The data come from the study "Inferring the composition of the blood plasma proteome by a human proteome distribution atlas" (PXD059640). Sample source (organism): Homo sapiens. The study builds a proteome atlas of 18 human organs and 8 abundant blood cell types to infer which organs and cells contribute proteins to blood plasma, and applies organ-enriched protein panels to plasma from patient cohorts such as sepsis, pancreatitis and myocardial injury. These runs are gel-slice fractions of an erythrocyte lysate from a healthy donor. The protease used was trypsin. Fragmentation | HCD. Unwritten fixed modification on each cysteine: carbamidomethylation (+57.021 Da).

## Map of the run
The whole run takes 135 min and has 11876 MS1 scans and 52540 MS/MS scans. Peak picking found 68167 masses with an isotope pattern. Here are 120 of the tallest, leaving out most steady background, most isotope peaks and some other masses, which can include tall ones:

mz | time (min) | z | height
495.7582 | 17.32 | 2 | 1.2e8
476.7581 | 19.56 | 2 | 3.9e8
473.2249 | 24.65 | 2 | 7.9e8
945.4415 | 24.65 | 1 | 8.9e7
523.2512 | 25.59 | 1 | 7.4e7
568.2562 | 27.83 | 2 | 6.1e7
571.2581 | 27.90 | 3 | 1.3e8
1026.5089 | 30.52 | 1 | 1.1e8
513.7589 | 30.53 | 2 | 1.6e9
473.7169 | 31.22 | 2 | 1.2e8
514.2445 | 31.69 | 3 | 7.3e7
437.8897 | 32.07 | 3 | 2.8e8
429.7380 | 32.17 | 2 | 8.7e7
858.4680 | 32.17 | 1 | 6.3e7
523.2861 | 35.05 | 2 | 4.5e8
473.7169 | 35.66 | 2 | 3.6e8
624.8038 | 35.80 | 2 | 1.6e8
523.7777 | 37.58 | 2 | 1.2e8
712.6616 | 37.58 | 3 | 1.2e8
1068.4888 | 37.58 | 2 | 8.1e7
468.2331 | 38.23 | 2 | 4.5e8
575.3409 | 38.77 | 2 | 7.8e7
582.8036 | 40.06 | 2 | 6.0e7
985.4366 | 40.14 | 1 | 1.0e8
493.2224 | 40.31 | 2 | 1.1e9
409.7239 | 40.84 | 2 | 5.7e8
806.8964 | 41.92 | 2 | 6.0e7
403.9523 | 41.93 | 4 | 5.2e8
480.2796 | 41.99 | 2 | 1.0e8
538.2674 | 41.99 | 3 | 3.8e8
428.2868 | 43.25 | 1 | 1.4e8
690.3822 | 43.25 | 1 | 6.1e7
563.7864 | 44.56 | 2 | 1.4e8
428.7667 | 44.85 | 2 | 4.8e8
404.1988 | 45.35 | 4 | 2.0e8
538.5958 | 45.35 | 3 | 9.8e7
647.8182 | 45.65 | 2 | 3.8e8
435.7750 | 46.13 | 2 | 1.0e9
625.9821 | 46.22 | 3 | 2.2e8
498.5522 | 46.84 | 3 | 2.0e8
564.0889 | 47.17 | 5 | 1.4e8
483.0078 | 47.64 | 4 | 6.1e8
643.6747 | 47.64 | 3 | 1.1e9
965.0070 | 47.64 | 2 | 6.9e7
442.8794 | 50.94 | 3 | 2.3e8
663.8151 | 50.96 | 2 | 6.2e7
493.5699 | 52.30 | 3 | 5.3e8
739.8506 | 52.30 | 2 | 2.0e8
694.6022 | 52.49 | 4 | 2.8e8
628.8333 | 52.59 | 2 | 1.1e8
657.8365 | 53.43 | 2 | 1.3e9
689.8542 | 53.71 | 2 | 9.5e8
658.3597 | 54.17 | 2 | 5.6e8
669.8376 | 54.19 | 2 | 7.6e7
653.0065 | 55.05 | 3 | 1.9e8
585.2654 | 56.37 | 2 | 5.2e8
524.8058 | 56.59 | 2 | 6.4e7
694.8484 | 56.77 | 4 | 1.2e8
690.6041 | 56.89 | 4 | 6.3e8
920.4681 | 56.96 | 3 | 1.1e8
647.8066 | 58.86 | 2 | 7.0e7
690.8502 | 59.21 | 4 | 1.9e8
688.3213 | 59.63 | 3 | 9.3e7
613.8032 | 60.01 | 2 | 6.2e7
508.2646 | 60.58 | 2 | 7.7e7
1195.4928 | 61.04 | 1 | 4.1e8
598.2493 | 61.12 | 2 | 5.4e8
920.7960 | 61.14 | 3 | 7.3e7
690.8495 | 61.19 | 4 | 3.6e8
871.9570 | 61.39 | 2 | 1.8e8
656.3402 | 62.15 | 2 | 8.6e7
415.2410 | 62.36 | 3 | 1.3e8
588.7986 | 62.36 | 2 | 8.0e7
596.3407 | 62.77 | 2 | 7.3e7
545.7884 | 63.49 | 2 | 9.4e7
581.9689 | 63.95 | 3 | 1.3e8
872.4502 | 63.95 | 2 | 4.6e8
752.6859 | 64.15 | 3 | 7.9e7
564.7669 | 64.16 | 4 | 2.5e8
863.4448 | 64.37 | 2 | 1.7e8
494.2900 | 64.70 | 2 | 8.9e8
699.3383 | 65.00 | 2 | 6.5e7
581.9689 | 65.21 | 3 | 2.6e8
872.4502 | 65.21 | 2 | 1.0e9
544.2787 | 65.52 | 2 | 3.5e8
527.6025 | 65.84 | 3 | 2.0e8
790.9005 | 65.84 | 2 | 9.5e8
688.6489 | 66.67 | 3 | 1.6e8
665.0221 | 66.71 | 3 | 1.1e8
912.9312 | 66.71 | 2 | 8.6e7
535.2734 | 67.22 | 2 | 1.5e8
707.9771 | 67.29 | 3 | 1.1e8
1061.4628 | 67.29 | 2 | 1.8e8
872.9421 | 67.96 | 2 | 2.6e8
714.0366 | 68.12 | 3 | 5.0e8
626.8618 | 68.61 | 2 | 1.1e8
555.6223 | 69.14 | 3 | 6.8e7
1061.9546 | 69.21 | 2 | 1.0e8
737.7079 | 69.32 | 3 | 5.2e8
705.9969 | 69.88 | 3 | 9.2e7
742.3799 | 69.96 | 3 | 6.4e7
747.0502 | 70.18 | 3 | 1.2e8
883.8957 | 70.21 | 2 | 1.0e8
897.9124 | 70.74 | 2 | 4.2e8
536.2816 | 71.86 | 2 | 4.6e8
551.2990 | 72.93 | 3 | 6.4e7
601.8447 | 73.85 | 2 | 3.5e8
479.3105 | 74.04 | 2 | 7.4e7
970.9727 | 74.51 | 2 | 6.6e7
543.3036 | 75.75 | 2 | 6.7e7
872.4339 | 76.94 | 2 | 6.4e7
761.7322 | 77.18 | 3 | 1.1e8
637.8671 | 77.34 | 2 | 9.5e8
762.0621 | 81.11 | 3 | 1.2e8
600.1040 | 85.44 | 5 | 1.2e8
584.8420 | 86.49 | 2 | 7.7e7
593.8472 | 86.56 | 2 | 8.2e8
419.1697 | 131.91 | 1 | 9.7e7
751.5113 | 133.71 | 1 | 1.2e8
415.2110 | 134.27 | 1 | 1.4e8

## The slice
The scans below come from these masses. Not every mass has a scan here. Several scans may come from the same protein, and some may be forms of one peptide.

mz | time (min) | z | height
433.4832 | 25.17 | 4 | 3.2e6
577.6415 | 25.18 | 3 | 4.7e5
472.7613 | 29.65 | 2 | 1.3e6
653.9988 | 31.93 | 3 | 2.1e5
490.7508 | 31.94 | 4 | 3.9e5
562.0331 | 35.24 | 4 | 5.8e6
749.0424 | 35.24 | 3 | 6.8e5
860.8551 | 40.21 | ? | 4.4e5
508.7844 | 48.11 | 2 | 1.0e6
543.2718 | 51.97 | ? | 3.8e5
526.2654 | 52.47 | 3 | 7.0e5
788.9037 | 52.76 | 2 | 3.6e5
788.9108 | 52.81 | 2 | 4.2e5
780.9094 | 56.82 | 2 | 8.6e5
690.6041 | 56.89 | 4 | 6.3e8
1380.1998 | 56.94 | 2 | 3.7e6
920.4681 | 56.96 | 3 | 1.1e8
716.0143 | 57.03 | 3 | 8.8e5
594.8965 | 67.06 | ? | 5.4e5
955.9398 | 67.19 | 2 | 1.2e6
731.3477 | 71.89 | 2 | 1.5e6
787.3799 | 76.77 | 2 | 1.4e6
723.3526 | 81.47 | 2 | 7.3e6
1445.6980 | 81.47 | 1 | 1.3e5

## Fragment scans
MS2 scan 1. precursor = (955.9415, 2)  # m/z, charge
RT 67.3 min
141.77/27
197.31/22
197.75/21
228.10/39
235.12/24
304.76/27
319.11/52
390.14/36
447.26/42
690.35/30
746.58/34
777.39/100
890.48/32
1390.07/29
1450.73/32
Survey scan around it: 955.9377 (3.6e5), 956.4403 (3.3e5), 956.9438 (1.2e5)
Identified fragments: y5 at 690.35, y6 at 777.39, y7 at 890.48
Top candidate: QDAKACAEM[+15.9949]ISTWVER, probability 60%; else another sequence or form, probability 40%
From: Serpin I2 (SERPINI2, O75830), if the peptide is right

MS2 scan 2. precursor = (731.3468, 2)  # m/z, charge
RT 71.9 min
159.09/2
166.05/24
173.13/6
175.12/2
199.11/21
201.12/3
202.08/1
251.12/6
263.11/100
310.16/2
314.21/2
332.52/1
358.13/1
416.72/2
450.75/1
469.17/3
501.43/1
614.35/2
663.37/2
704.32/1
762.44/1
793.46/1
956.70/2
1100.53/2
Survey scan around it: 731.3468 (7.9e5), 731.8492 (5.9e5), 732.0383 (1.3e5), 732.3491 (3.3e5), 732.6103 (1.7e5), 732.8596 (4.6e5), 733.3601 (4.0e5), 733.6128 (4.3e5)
Identified fragments: y1 at 166.05, y2 at 263.11, b2 at 201.12, b3 at 314.21, b6 at 614.35, b11 at 1100.53, y2-CH4SO at 199.11, a2 at 173.13, SN internal at 202.08, GDNA internal at 358.13
Top candidate: SLLSNVEGDNAVPM[+15.9949], probability 80%; else another sequence or form, probability 20%
From: Carbonic anhydrase 1 (CA1, P00915), if the peptide is right

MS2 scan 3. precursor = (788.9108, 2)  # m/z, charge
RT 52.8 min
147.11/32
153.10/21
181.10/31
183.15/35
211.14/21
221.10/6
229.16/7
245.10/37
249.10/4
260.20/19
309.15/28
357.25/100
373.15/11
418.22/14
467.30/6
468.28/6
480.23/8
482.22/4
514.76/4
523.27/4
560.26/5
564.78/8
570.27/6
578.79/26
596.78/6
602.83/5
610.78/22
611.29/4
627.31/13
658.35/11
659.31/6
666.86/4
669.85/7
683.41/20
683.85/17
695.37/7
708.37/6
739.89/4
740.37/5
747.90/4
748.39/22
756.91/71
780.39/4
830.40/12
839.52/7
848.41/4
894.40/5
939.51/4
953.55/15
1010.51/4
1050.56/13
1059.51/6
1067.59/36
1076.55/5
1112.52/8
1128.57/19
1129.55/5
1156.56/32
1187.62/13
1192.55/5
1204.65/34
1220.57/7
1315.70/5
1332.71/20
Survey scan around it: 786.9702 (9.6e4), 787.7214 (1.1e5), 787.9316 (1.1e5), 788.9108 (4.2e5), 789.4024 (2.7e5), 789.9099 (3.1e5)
Identified fragments: y1 at 147.11, y2 at 260.20, y3 at 357.25, y6 at 683.41, y7 at 839.52, y8 at 953.55, y9 at 1067.59, y10 at 1204.65, y10^2+ at 602.83, y11 at 1332.71, y11^2+ at 666.86, y12^2+ at 740.37, b2 at 245.10, b3 at 373.15, b7 at 894.40, b10 at 1220.57, b10^2+ at 610.78, b11^2+ at 659.31, y4-H2O at 467.30, y4-NH3 at 468.28, y9-NH3 at 1050.56, y10-NH3 at 1187.62, y11-NH3 at 1315.70, y11-NH3^2+ at 658.35, b2-CH4SO at 181.10, b3-CH4SO at 309.15, b5-CH4SO at 560.26, b7-CH4SO at 830.40, b10-CH4SO at 1156.56, precursor-CH4SO^2+ at 756.91, precursor-NH3^2+ at 780.39, PL-CO internal at 183.15, PL internal at 211.14
Top candidate: PM[+15.9949]QHNNRPTQPLK, probability 90%
From: Carbonic anhydrase 1 (CA1, P00915)

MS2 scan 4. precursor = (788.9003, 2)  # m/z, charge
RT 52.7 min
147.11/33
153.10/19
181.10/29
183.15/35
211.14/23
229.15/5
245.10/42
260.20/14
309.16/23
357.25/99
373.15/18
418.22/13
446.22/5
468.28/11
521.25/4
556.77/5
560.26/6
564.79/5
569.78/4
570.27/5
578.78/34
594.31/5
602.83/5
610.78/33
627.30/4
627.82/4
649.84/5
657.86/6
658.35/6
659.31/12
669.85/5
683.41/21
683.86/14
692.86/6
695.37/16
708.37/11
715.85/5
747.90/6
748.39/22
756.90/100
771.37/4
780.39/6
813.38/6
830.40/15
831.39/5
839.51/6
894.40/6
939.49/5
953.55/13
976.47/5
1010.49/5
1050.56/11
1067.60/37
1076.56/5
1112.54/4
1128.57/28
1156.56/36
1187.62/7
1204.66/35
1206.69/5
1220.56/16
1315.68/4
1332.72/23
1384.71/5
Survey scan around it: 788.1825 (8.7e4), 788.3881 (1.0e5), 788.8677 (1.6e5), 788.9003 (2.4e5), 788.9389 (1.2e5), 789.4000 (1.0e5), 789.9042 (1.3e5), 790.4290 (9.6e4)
Same precursor as scan 3 and at about the same time. Recurring here: that scan's y3, y6, y7, y8, y9, y10, y10^2+ and y11.
Identified fragments: y1 at 147.11, y2 at 260.20, y3 at 357.25, y6 at 683.41, y7 at 839.51, y8 at 953.55, y9 at 1067.60, y10 at 1204.66, y10^2+ at 602.83, y11 at 1332.72, b2 at 245.10, b3 at 373.15, b7 at 894.40, b10 at 1220.56, b10^2+ at 610.78, b11^2+ at 659.31, b12^2+ at 715.85, y4-NH3 at 468.28, y9-NH3 at 1050.56, y10-NH3 at 1187.62, y10-NH3^2+ at 594.31, y11-NH3 at 1315.68, y11-H2O^2+ at 657.86, y11-NH3^2+ at 658.35, b2-CH4SO at 181.10, b3-CH4SO at 309.16, b4-CH4SO at 446.22, b5-CH4SO at 560.26, b7-CH4SO at 830.40, b10-CH4SO at 1156.56, precursor-CH4SO^2+ at 756.90, precursor-NH3^2+ at 780.39, PL-CO internal at 183.15, PL internal at 211.14
Top candidate: PM[+15.9949]QHNNRPTQPLK, probability 99%
From: Carbonic anhydrase 1 (CA1, P00915)

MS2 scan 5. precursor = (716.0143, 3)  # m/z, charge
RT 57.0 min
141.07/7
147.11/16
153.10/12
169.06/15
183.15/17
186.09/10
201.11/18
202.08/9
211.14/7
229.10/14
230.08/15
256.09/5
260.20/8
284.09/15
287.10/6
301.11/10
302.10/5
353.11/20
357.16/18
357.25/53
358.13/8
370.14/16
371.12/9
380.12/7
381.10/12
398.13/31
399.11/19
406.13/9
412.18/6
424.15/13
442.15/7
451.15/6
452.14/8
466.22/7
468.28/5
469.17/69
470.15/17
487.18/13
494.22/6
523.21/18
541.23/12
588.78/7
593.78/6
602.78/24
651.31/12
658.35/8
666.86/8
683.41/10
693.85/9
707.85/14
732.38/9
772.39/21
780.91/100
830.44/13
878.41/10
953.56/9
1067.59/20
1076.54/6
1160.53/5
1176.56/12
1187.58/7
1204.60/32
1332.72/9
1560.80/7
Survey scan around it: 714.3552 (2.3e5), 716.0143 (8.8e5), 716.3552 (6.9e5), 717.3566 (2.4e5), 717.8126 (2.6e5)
Against scan 3, this peptide measures about 569.21 Da heavier. Recurring here: scan 3's y1, y2, y3, y6, y8, y9, y11 and y11^2+.
Identified fragments: y1 at 147.11, y2 at 260.20, y3 at 357.25, y6 at 683.41, y8 at 953.56, y9 at 1067.59, y11 at 1332.72, y11^2+ at 666.86, y12^2+ at 732.38, y13 at 1560.80, y13^2+ at 780.91, y14^2+ at 830.44, b3 at 302.10, b5 at 487.18, y4-NH3 at 468.28, y11-NH3^2+ at 658.35, y13-NH3^2+ at 772.39, b2-H2O at 169.06, b3-H2O at 284.09, b4-H2O at 398.13, b4-NH3 at 399.11, b5-H2O at 469.17, b5-NH3 at 470.15, PL-CO internal at 183.15, NA internal at 186.09, PM-CO internal at 201.11, DN-CO internal at 202.08, PL internal at 211.14, PM internal at 229.10, DN internal at 230.08, GDN internal at 287.10, DNA internal at 301.11, PMQ internal at 357.16, PMQH internal at 494.22
Top candidate: EGDNAVPMQHNNRPTQPLK, probability 90%
From: Carbonic anhydrase 1 (CA1, P00915)

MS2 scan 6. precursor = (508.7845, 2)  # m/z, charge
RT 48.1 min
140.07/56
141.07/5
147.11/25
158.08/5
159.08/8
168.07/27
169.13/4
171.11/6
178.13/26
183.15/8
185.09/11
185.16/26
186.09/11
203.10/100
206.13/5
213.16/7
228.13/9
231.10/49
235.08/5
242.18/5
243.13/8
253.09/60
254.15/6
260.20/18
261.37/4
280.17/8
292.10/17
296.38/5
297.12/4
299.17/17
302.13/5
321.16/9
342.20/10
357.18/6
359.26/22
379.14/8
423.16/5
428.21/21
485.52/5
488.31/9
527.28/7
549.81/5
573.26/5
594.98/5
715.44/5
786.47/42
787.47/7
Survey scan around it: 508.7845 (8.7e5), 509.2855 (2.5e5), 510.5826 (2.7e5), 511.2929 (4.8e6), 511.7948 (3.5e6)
Identified fragments: y1 at 147.11, y2 at 260.20, y3 at 359.26, y4 at 488.31, y6 at 715.44, y7 at 786.47, b2 at 231.10, b3 at 302.13, y2-H2O at 242.18, a2 at 203.10, ANL internal at 299.17, LEV internal at 342.20, NLE internal at 357.18, EANL internal at 428.21
Top candidate: TEANLEVLK, probability 99%
From: Deoxyribonuclease TATDN1 (TATDN1, Q6P1N9)

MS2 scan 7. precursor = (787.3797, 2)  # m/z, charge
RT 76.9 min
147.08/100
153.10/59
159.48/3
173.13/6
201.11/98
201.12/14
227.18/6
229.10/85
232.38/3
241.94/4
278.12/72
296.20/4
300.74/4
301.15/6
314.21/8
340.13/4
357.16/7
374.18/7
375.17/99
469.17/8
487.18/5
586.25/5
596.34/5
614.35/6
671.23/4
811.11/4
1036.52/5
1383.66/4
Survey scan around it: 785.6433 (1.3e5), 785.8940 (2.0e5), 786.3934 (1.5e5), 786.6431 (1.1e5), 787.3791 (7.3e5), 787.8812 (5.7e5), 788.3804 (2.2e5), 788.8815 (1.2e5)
Identified fragments: y1 at 147.08, y2 at 278.12, y3 at 375.17, b2 at 201.12, b3 at 314.21, b6 at 614.35, y3-H2O at 357.16, b3-H2O at 296.20, b6-H2O at 596.34, a2 at 173.13, PM-CO internal at 201.11, LL internal at 227.18, PM internal at 229.10, SNV internal at 301.15
Top candidate: SLLSNVEGDNAVPMQ, probability 90%
From: Carbonic anhydrase 1 (CA1, P00915)

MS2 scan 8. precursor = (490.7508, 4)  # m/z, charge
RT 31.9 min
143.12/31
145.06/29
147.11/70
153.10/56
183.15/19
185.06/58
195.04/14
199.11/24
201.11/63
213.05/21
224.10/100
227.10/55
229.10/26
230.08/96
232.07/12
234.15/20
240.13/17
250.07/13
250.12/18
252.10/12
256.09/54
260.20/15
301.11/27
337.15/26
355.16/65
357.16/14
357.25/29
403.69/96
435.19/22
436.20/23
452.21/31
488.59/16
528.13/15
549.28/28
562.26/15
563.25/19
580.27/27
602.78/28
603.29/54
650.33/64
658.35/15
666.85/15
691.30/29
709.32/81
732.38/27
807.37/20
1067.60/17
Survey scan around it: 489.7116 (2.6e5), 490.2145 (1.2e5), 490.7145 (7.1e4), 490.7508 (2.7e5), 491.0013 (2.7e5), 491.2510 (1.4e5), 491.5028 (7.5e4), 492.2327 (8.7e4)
Compared with scan 5, the neutral mass is about 186.05 Da lighter. The peaks in common include scan 5's y1, y2, y3, y9 and y12^2+.
Identified fragments: y1 at 147.11, y2 at 260.20, y3 at 357.25, y9 at 1067.60, y12^2+ at 732.38, y12^3+ at 488.59, b2 at 230.08, b3 at 301.11, b2-NH3 at 213.05, PMQ internal at 357.16
Top candidate: DNAVPMQHNNRPTQPLK, probability 99%
From: Carbonic anhydrase 1 (CA1, P00915)

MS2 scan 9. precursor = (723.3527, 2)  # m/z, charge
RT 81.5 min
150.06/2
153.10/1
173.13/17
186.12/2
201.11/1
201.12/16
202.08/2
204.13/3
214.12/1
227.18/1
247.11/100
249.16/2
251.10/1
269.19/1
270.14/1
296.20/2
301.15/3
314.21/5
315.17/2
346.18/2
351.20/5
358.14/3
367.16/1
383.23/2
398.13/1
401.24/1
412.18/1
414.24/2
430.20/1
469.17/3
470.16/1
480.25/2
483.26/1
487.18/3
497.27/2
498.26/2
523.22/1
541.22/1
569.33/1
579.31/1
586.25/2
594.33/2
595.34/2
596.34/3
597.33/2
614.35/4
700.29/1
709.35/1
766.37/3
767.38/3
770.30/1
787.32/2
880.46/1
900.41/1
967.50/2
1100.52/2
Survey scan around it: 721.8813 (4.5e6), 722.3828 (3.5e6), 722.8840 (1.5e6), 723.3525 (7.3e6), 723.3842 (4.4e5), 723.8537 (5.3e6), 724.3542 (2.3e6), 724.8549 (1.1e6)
Relative to scan 7, this peptide measures about 128.05 Da lighter. Shared peaks include that scan's b2, b3 and b6. Moved by the same mass: scan 7's y2 to 150.06 (y1 here), y3 to 247.11 (y2 here).
Identified fragments: y1 at 150.06, y2 at 247.11, y3 at 346.18, b2 at 201.12, b3 at 314.21, b4 at 401.24, b6 at 614.35, b11 at 1100.52, b3-H2O at 296.20, b4-H2O at 383.23, b5-H2O at 497.27, b5-NH3 at 498.26, b6-H2O at 596.34, b6-NH3 at 597.33, a2 at 173.13, NV-CO internal at 186.12, SN internal at 202.08, NV internal at 214.12, LL internal at 227.18, SNV internal at 301.15, LSN internal at 315.17, GDNA internal at 358.14, LSNV internal at 414.24, SNVE internal at 430.20
Top candidate: SLLSNVEGDNAVPM, probability 99%
From: Carbonic anhydrase 1 (CA1, P00915)

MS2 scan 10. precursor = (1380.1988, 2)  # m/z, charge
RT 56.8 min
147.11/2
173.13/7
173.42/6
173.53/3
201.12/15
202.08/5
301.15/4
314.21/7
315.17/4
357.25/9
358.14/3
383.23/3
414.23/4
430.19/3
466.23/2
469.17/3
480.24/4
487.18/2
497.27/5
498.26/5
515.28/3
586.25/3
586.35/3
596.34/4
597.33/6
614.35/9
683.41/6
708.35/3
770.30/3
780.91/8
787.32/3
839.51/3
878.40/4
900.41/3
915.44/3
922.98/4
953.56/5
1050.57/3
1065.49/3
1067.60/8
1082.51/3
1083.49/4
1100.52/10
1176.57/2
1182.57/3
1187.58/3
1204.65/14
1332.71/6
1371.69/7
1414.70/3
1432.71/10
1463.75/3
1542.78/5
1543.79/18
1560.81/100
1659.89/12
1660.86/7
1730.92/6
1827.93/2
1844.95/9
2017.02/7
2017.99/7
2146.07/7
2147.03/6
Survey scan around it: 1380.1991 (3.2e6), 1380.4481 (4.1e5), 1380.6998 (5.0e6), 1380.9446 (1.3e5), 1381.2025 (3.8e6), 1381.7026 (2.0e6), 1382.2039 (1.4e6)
Relative to scan 5, the neutral mass is about 613.36 Da heavier. The peaks in common include scan 5's y1, y3, y6, y8, y9, y11, y13 and y13^2+. Shifted by that mass: that scan's b3 to 915.44 (b9 here), b5 to 1100.52 (b11 here).
Identified fragments: y1 at 147.11, y3 at 357.25, y5 at 586.35, y6 at 683.41, y7 at 839.51, y8 at 953.56, y9 at 1067.60, y10 at 1204.65, y11 at 1332.71, y12 at 1463.75, y13 at 1560.81, y13^2+ at 780.91, y14 at 1659.89, y15 at 1730.92, y16 at 1844.95, y16^2+ at 922.98, y18 at 2017.02, y19 at 2146.07, b2 at 201.12, b3 at 314.21, b5 at 515.28, b6 at 614.35, b9 at 915.44, b11 at 1100.52, y9-NH3 at 1050.57, y13-H2O at 1542.78, y13-NH3 at 1543.79, y16-NH3 at 1827.93, b4-H2O at 383.23, b5-H2O at 497.27, b5-NH3 at 498.26, b6-H2O at 596.34, b6-NH3 at 597.33, b11-H2O at 1082.51, b11-NH3 at 1083.49, b12-NH3 at 1182.57, a2 at 173.13, precursor-NH3^2+ at 1371.69, SN internal at 202.08, SNV internal at 301.15, LSN internal at 315.17, GDNA internal at 358.14, LSNV internal at 414.23, SNVE internal at 430.19
Top candidate: SLLSNVEGDNAVPMQHNNRPTQPLK, probability 99%
From: Carbonic anhydrase 1 (CA1, P00915)

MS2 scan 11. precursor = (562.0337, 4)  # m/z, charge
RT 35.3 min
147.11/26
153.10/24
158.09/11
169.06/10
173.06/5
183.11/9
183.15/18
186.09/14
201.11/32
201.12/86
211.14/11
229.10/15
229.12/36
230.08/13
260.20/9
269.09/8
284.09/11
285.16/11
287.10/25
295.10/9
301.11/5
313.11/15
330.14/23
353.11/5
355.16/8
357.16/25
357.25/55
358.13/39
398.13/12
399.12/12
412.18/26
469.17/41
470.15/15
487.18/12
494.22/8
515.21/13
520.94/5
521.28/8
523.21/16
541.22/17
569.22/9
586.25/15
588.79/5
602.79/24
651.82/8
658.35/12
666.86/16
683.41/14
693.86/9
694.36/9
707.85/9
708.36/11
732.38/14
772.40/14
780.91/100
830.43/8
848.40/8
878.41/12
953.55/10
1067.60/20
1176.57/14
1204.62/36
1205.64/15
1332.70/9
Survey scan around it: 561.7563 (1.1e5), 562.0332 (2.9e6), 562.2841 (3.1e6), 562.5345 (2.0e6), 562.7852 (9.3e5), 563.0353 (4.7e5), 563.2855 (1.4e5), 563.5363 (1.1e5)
Against scan 5, this peptide measures about 99.08 Da heavier. Recurring here: that scan's y3, y6, y8, y9, y11, y11^2+, y12^2+ and y13^2+.
Identified fragments: y1 at 147.11, y2 at 260.20, y3 at 357.25, y6 at 683.41, y8 at 953.55, y9 at 1067.60, y11 at 1332.70, y11^2+ at 666.86, y12^2+ at 732.38, y13^2+ at 780.91, y13^3+ at 520.94, b2 at 229.12, b5 at 515.21, b6 at 586.25, y11-NH3^2+ at 658.35, y13-NH3^2+ at 772.40, b6-NH3 at 569.22, a2 at 201.12, NA-CO internal at 158.09, GD internal at 173.06, PL-CO internal at 183.15, NA internal at 186.09, PM-CO internal at 201.11, PL internal at 211.14, PM internal at 229.10, DN internal at 230.08, NAV internal at 285.16, GDN internal at 287.10, DNA internal at 301.11, PMQ internal at 357.16, GDNA internal at 358.13, PMQH internal at 494.22, y13^3+ isotope at 521.28
Top candidate: VEGDNAVPMQHNNRPTQPLK, probability 99%
From: Carbonic anhydrase 1 (CA1, P00915)

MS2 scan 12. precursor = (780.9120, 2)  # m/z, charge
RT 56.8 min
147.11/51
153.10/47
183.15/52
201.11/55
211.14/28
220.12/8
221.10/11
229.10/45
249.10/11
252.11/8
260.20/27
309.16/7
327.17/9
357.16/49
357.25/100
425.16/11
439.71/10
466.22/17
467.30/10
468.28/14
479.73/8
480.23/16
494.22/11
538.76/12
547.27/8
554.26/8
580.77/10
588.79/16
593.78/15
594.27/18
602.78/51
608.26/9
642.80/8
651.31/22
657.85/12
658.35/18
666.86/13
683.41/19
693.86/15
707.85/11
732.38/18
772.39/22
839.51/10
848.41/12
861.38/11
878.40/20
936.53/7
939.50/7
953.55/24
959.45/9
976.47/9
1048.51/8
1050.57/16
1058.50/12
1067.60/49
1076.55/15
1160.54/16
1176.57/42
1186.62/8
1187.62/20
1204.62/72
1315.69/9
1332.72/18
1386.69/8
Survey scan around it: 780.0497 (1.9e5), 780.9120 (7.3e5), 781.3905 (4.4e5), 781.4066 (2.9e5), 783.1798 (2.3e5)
Against scan 4, the neutral mass is about 15.98 Da lighter. The peaks in common include scan 4's y1, y2, y3, y6, y7, y8, y9 and y11. Moved by the same mass, divided by the ion's charge: that scan's b11^2+ to 651.31, b12^2+ to 707.85.
Identified fragments: y1 at 147.11, y2 at 260.20, y3 at 357.25, y6 at 683.41, y7 at 839.51, y8 at 953.55, y9 at 1067.60, y11 at 1332.72, y11^2+ at 666.86, y12^2+ at 732.38, b2 at 229.10, b3 at 357.16, b4 at 494.22, b5 at 608.26, b7 at 878.40, b7^2+ at 439.71, b9^2+ at 538.76, b11^2+ at 651.31, b12^2+ at 707.85, y4-H2O at 467.30, y4-NH3 at 468.28, y8-NH3 at 936.53, y9-NH3 at 1050.57, y10-NH3 at 1187.62, y11-NH3 at 1315.69, y11-H2O^2+ at 657.85, y11-NH3^2+ at 658.35, b7-NH3 at 861.38, b10-H2O^2+ at 593.78, b10-NH3^2+ at 594.27, b11-NH3^2+ at 642.80, a2 at 201.11, a4 at 466.22, precursor-NH3^2+ at 772.39, PL-CO internal at 183.15, PL internal at 211.14, HN internal at 252.11, PTQ-H2O internal at 309.16, PTQ internal at 327.17
Top candidate: PMQHNNRPTQPLK, probability 90%
From: Carbonic anhydrase 1 (CA1, P00915)

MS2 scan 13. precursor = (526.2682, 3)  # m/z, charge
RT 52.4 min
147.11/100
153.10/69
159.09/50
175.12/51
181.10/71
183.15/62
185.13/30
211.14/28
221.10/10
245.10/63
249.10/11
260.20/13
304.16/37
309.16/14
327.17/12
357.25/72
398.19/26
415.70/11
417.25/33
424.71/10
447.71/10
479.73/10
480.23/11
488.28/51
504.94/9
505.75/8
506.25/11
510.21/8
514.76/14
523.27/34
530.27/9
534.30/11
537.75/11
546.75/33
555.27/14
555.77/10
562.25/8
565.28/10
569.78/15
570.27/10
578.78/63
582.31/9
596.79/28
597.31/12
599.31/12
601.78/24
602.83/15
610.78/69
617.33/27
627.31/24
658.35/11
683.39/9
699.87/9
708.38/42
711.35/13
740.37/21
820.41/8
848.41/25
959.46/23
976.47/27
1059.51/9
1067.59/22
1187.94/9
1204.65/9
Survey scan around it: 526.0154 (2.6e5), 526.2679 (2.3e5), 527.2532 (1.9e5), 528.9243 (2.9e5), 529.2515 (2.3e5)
Same neutral mass as scan 4, at another charge and at about the same time. The peaks in common include scan 4's b2, b10^2+, y1, y2, y3, y9, y10 and y10^2+.
Identified fragments: y1 at 147.11, y2 at 260.20, y3 at 357.25, y9 at 1067.59, y9^2+ at 534.30, y10 at 1204.65, y10^2+ at 602.83, y12^2+ at 740.37, b2 at 245.10, b4 at 510.21, b7^2+ at 447.71, b9^2+ at 546.75, b10^2+ at 610.78, y11-NH3^2+ at 658.35, y12-CH4SO^2+ at 708.38, b2-CH4SO at 181.10, b3-CH4SO at 309.16, b9-H2O^2+ at 537.75, b10-H2O^2+ at 601.78, precursor-CH4SO^3+ at 504.94, PTQ internal at 327.17
Top candidate: PM[+15.9949]QHNNRPTQPLK, probability 90%
From: Carbonic anhydrase 1 (CA1, P00915)

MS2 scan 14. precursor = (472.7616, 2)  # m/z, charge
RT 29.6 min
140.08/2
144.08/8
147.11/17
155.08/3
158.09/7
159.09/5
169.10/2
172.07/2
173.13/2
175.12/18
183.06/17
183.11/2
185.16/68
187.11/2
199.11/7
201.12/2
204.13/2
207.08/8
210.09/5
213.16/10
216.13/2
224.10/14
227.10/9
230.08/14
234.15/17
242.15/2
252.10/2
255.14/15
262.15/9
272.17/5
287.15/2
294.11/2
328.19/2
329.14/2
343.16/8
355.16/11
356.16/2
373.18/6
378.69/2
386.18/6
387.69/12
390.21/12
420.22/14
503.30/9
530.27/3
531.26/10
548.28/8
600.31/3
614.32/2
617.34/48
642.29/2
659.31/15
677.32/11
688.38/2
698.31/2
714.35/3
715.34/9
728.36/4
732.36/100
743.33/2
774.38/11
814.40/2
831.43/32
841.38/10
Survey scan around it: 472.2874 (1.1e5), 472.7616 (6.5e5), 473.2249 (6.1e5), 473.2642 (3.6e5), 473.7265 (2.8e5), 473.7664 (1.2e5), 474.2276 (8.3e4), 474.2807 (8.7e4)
Identified fragments: y1 at 175.12, y2 at 262.15, y3 at 390.21, y4 at 503.30, y5 at 617.34, y6 at 732.36, y7 at 831.43, b2 at 213.16, b3 at 328.19, y1-NH3 at 158.09, y3-NH3 at 373.18, y5-NH3 at 600.31, y6-H2O at 714.35, y6-NH3 at 715.34, y7-NH3 at 814.40, a2 at 185.16, DN internal at 230.08, LQ internal at 242.15, VDN internal at 329.14, DNL internal at 343.16
Top candidate: IVDNLQSR, probability 99%
From: Phosphopantothenate--cysteine ligase (PPCS, Q9HAB8)
Likely also present: NGPEQWSK [z=2] - y1 at 147.11, b2 at 172.07, y2 at 234.15, y3 at 420.22, y4 at 548.28, y5 at 677.32, y6 at 774.38

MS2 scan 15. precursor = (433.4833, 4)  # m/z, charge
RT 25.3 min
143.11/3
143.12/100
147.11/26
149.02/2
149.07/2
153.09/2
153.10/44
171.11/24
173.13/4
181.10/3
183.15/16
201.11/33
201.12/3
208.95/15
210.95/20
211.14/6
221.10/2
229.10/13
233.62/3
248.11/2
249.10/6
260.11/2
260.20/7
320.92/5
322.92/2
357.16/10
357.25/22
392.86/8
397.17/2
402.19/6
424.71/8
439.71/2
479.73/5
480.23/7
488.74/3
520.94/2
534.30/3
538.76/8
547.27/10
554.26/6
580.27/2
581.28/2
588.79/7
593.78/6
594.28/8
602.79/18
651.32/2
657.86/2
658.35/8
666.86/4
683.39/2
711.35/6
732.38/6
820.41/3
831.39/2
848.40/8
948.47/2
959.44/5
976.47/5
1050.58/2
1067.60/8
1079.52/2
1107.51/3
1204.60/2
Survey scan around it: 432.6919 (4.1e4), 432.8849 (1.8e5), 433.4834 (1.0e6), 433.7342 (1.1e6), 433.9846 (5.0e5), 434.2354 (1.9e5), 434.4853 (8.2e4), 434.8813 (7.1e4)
Against scan 12, the neutral mass is about 170.09 Da heavier. Recurring here: that scan's y1, y2, y3, y9, y11^2+ and y12^2+.
Identified fragments: y1 at 147.11, y2 at 260.20, y3 at 357.25, y9 at 1067.60, y9^2+ at 534.30, y11^2+ at 666.86, y12^2+ at 732.38, y13^3+ at 520.94, b2 at 171.11, y9-NH3 at 1050.58, y11-H2O^2+ at 657.86, y11-NH3^2+ at 658.35, b2-H2O at 153.10, a2 at 143.12, PL-CO internal at 183.15, PM-CO internal at 201.11, PL internal at 211.14, PM internal at 229.10, MQ internal at 260.11, PMQ internal at 357.16, MQH internal at 397.17
Top candidate: AVPMQHNNRPTQPLK, probability 99%
From: Carbonic anhydrase 1 (CA1, P00915)

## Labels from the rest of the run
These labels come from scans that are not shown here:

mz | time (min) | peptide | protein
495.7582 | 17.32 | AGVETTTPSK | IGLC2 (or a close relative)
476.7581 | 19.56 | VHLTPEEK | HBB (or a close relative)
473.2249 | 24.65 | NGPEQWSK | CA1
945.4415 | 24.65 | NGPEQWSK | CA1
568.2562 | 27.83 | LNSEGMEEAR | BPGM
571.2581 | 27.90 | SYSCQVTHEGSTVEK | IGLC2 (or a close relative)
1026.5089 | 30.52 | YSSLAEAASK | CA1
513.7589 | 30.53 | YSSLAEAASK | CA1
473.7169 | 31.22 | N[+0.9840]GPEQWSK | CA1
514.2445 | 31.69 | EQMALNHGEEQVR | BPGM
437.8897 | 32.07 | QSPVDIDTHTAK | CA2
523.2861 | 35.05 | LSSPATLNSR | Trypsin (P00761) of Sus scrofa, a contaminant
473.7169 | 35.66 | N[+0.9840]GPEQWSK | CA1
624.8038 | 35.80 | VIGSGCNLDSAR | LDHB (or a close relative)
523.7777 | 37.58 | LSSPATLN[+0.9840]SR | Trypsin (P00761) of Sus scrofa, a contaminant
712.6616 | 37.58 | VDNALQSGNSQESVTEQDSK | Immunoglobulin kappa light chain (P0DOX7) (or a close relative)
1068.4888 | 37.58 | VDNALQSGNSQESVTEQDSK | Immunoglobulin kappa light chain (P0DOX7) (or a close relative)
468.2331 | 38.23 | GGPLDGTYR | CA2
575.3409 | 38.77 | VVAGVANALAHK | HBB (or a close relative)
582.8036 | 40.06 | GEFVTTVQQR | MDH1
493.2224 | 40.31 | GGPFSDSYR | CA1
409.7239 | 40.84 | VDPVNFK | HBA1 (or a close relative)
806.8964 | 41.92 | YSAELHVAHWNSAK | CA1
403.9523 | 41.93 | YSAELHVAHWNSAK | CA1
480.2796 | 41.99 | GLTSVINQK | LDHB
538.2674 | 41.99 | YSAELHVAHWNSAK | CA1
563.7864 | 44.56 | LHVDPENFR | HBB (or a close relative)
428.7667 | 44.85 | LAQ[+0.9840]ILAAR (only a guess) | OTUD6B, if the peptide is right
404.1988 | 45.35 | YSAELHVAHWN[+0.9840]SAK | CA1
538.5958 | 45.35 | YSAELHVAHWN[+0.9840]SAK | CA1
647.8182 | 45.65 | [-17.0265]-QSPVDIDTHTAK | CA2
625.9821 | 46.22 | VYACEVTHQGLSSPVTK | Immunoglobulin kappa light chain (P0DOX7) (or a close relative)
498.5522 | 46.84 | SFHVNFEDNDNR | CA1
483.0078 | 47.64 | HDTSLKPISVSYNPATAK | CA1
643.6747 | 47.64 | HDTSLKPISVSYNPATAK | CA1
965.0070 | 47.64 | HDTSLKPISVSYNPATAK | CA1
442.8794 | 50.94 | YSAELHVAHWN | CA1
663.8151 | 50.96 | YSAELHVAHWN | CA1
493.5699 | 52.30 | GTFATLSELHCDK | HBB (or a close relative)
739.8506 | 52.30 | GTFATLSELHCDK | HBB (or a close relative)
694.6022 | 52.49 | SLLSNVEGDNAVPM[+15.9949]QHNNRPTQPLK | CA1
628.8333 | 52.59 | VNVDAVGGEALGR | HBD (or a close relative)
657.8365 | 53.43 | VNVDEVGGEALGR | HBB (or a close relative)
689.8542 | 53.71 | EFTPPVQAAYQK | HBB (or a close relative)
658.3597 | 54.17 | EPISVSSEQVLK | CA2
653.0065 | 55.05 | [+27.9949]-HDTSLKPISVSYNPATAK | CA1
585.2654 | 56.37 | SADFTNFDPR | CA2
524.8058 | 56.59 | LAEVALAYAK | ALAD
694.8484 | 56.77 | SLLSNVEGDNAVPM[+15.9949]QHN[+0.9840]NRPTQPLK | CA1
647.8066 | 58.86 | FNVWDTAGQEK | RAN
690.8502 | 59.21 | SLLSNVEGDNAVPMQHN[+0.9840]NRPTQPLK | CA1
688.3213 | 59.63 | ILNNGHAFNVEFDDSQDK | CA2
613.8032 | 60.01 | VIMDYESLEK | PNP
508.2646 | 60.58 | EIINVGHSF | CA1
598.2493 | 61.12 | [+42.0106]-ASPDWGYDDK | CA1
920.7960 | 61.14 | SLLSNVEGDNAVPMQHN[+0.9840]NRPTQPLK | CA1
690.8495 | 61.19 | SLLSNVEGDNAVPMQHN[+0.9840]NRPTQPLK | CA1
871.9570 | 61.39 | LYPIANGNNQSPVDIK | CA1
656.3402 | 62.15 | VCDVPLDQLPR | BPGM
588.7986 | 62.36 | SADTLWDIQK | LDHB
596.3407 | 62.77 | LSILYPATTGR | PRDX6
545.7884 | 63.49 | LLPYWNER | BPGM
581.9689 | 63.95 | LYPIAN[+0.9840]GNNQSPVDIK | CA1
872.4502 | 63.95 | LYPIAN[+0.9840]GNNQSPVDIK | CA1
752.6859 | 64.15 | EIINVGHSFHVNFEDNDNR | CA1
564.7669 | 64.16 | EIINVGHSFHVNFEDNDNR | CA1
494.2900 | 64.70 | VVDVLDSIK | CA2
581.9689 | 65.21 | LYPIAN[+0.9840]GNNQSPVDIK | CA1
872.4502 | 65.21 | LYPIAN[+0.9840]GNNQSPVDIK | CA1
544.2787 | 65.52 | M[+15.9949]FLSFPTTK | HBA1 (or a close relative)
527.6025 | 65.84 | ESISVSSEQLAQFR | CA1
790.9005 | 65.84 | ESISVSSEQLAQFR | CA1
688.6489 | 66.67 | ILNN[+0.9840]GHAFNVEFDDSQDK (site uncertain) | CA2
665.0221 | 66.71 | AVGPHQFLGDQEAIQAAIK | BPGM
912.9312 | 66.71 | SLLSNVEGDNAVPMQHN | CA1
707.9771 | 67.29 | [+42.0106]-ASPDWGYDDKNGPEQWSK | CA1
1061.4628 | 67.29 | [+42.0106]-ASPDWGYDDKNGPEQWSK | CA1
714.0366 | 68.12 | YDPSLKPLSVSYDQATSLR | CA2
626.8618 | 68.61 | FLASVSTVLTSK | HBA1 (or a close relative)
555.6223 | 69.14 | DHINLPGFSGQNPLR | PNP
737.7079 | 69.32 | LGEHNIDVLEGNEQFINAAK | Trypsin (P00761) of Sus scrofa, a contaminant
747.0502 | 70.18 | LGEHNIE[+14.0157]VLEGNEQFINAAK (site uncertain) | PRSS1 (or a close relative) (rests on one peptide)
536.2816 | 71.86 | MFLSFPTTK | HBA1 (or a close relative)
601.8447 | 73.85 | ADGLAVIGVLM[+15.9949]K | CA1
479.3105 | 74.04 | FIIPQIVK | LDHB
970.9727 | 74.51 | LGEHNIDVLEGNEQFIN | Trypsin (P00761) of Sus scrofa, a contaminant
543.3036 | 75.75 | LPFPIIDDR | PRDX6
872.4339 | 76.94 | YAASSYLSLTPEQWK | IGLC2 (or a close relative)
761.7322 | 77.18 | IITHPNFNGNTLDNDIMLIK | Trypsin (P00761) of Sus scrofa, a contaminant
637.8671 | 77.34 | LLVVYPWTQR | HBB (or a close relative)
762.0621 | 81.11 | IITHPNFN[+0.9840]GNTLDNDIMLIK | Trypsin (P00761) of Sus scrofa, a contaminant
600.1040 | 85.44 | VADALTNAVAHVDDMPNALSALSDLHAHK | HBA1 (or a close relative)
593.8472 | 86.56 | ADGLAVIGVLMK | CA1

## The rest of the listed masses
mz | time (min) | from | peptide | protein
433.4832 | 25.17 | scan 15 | AVPMQHNNRPTQPLK | CA1
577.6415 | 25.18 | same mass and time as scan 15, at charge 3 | AVPMQHNNRPTQPLK | CA1
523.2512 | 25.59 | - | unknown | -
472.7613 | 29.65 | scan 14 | IVDNLQSR | PPCS
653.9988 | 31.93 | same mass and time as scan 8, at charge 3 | DNAVPMQHNNRPTQPLK | CA1
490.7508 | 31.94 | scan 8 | DNAVPMQHNNRPTQPLK | CA1
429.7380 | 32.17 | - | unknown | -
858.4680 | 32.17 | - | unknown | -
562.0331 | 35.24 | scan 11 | VEGDNAVPMQHNNRPTQPLK | CA1
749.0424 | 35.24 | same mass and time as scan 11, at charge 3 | VEGDNAVPMQHNNRPTQPLK | CA1
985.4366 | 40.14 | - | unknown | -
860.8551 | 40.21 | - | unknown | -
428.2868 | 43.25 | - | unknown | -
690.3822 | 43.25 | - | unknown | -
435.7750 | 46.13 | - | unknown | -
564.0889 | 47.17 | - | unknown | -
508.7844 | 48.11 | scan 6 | TEANLEVLK | TATDN1
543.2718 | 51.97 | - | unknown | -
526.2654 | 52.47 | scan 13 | PM[+15.9949]QHNNRPTQPLK | CA1
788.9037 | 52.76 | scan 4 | PM[+15.9949]QHNNRPTQPLK | CA1
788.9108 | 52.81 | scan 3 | PM[+15.9949]QHNNRPTQPLK | CA1
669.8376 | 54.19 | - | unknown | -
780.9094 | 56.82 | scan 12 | PMQHNNRPTQPLK | CA1
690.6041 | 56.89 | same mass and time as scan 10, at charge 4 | SLLSNVEGDNAVPMQHNNRPTQPLK | CA1
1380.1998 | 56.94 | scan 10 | SLLSNVEGDNAVPMQHNNRPTQPLK | CA1
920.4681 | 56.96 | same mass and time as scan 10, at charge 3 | SLLSNVEGDNAVPMQHNNRPTQPLK | CA1
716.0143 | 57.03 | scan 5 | EGDNAVPMQHNNRPTQPLK | CA1
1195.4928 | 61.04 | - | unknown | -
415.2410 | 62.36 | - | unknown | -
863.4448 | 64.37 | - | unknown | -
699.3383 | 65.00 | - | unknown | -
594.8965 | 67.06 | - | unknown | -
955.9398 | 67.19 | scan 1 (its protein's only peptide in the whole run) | QDAKACAEM[+15.9949]ISTWVER (uncertain) | SERPINI2, if the peptide is right (rests on one peptide)
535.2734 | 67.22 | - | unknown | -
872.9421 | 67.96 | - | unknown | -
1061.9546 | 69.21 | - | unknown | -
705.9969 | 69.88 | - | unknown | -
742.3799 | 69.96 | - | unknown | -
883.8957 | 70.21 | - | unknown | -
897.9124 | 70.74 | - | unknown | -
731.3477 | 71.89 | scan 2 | SLLSNVEGDNAVPM[+15.9949] (uncertain) | CA1, if the peptide is right
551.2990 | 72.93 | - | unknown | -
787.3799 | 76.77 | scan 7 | SLLSNVEGDNAVPMQ | CA1
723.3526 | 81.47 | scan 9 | SLLSNVEGDNAVPM | CA1
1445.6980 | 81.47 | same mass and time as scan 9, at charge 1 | SLLSNVEGDNAVPM | CA1
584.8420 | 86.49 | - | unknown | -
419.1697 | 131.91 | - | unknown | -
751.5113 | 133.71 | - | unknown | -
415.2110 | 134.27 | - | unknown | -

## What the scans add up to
- Scans 3, 4, 5, 7, 8, 9, 10, 11, 12, 13 and 15: 8 peptides of Carbonic anhydrase 1 (CA1, P00915). These scans cover residues 229-253 of its 261 residues. Scan 2 may belong here too.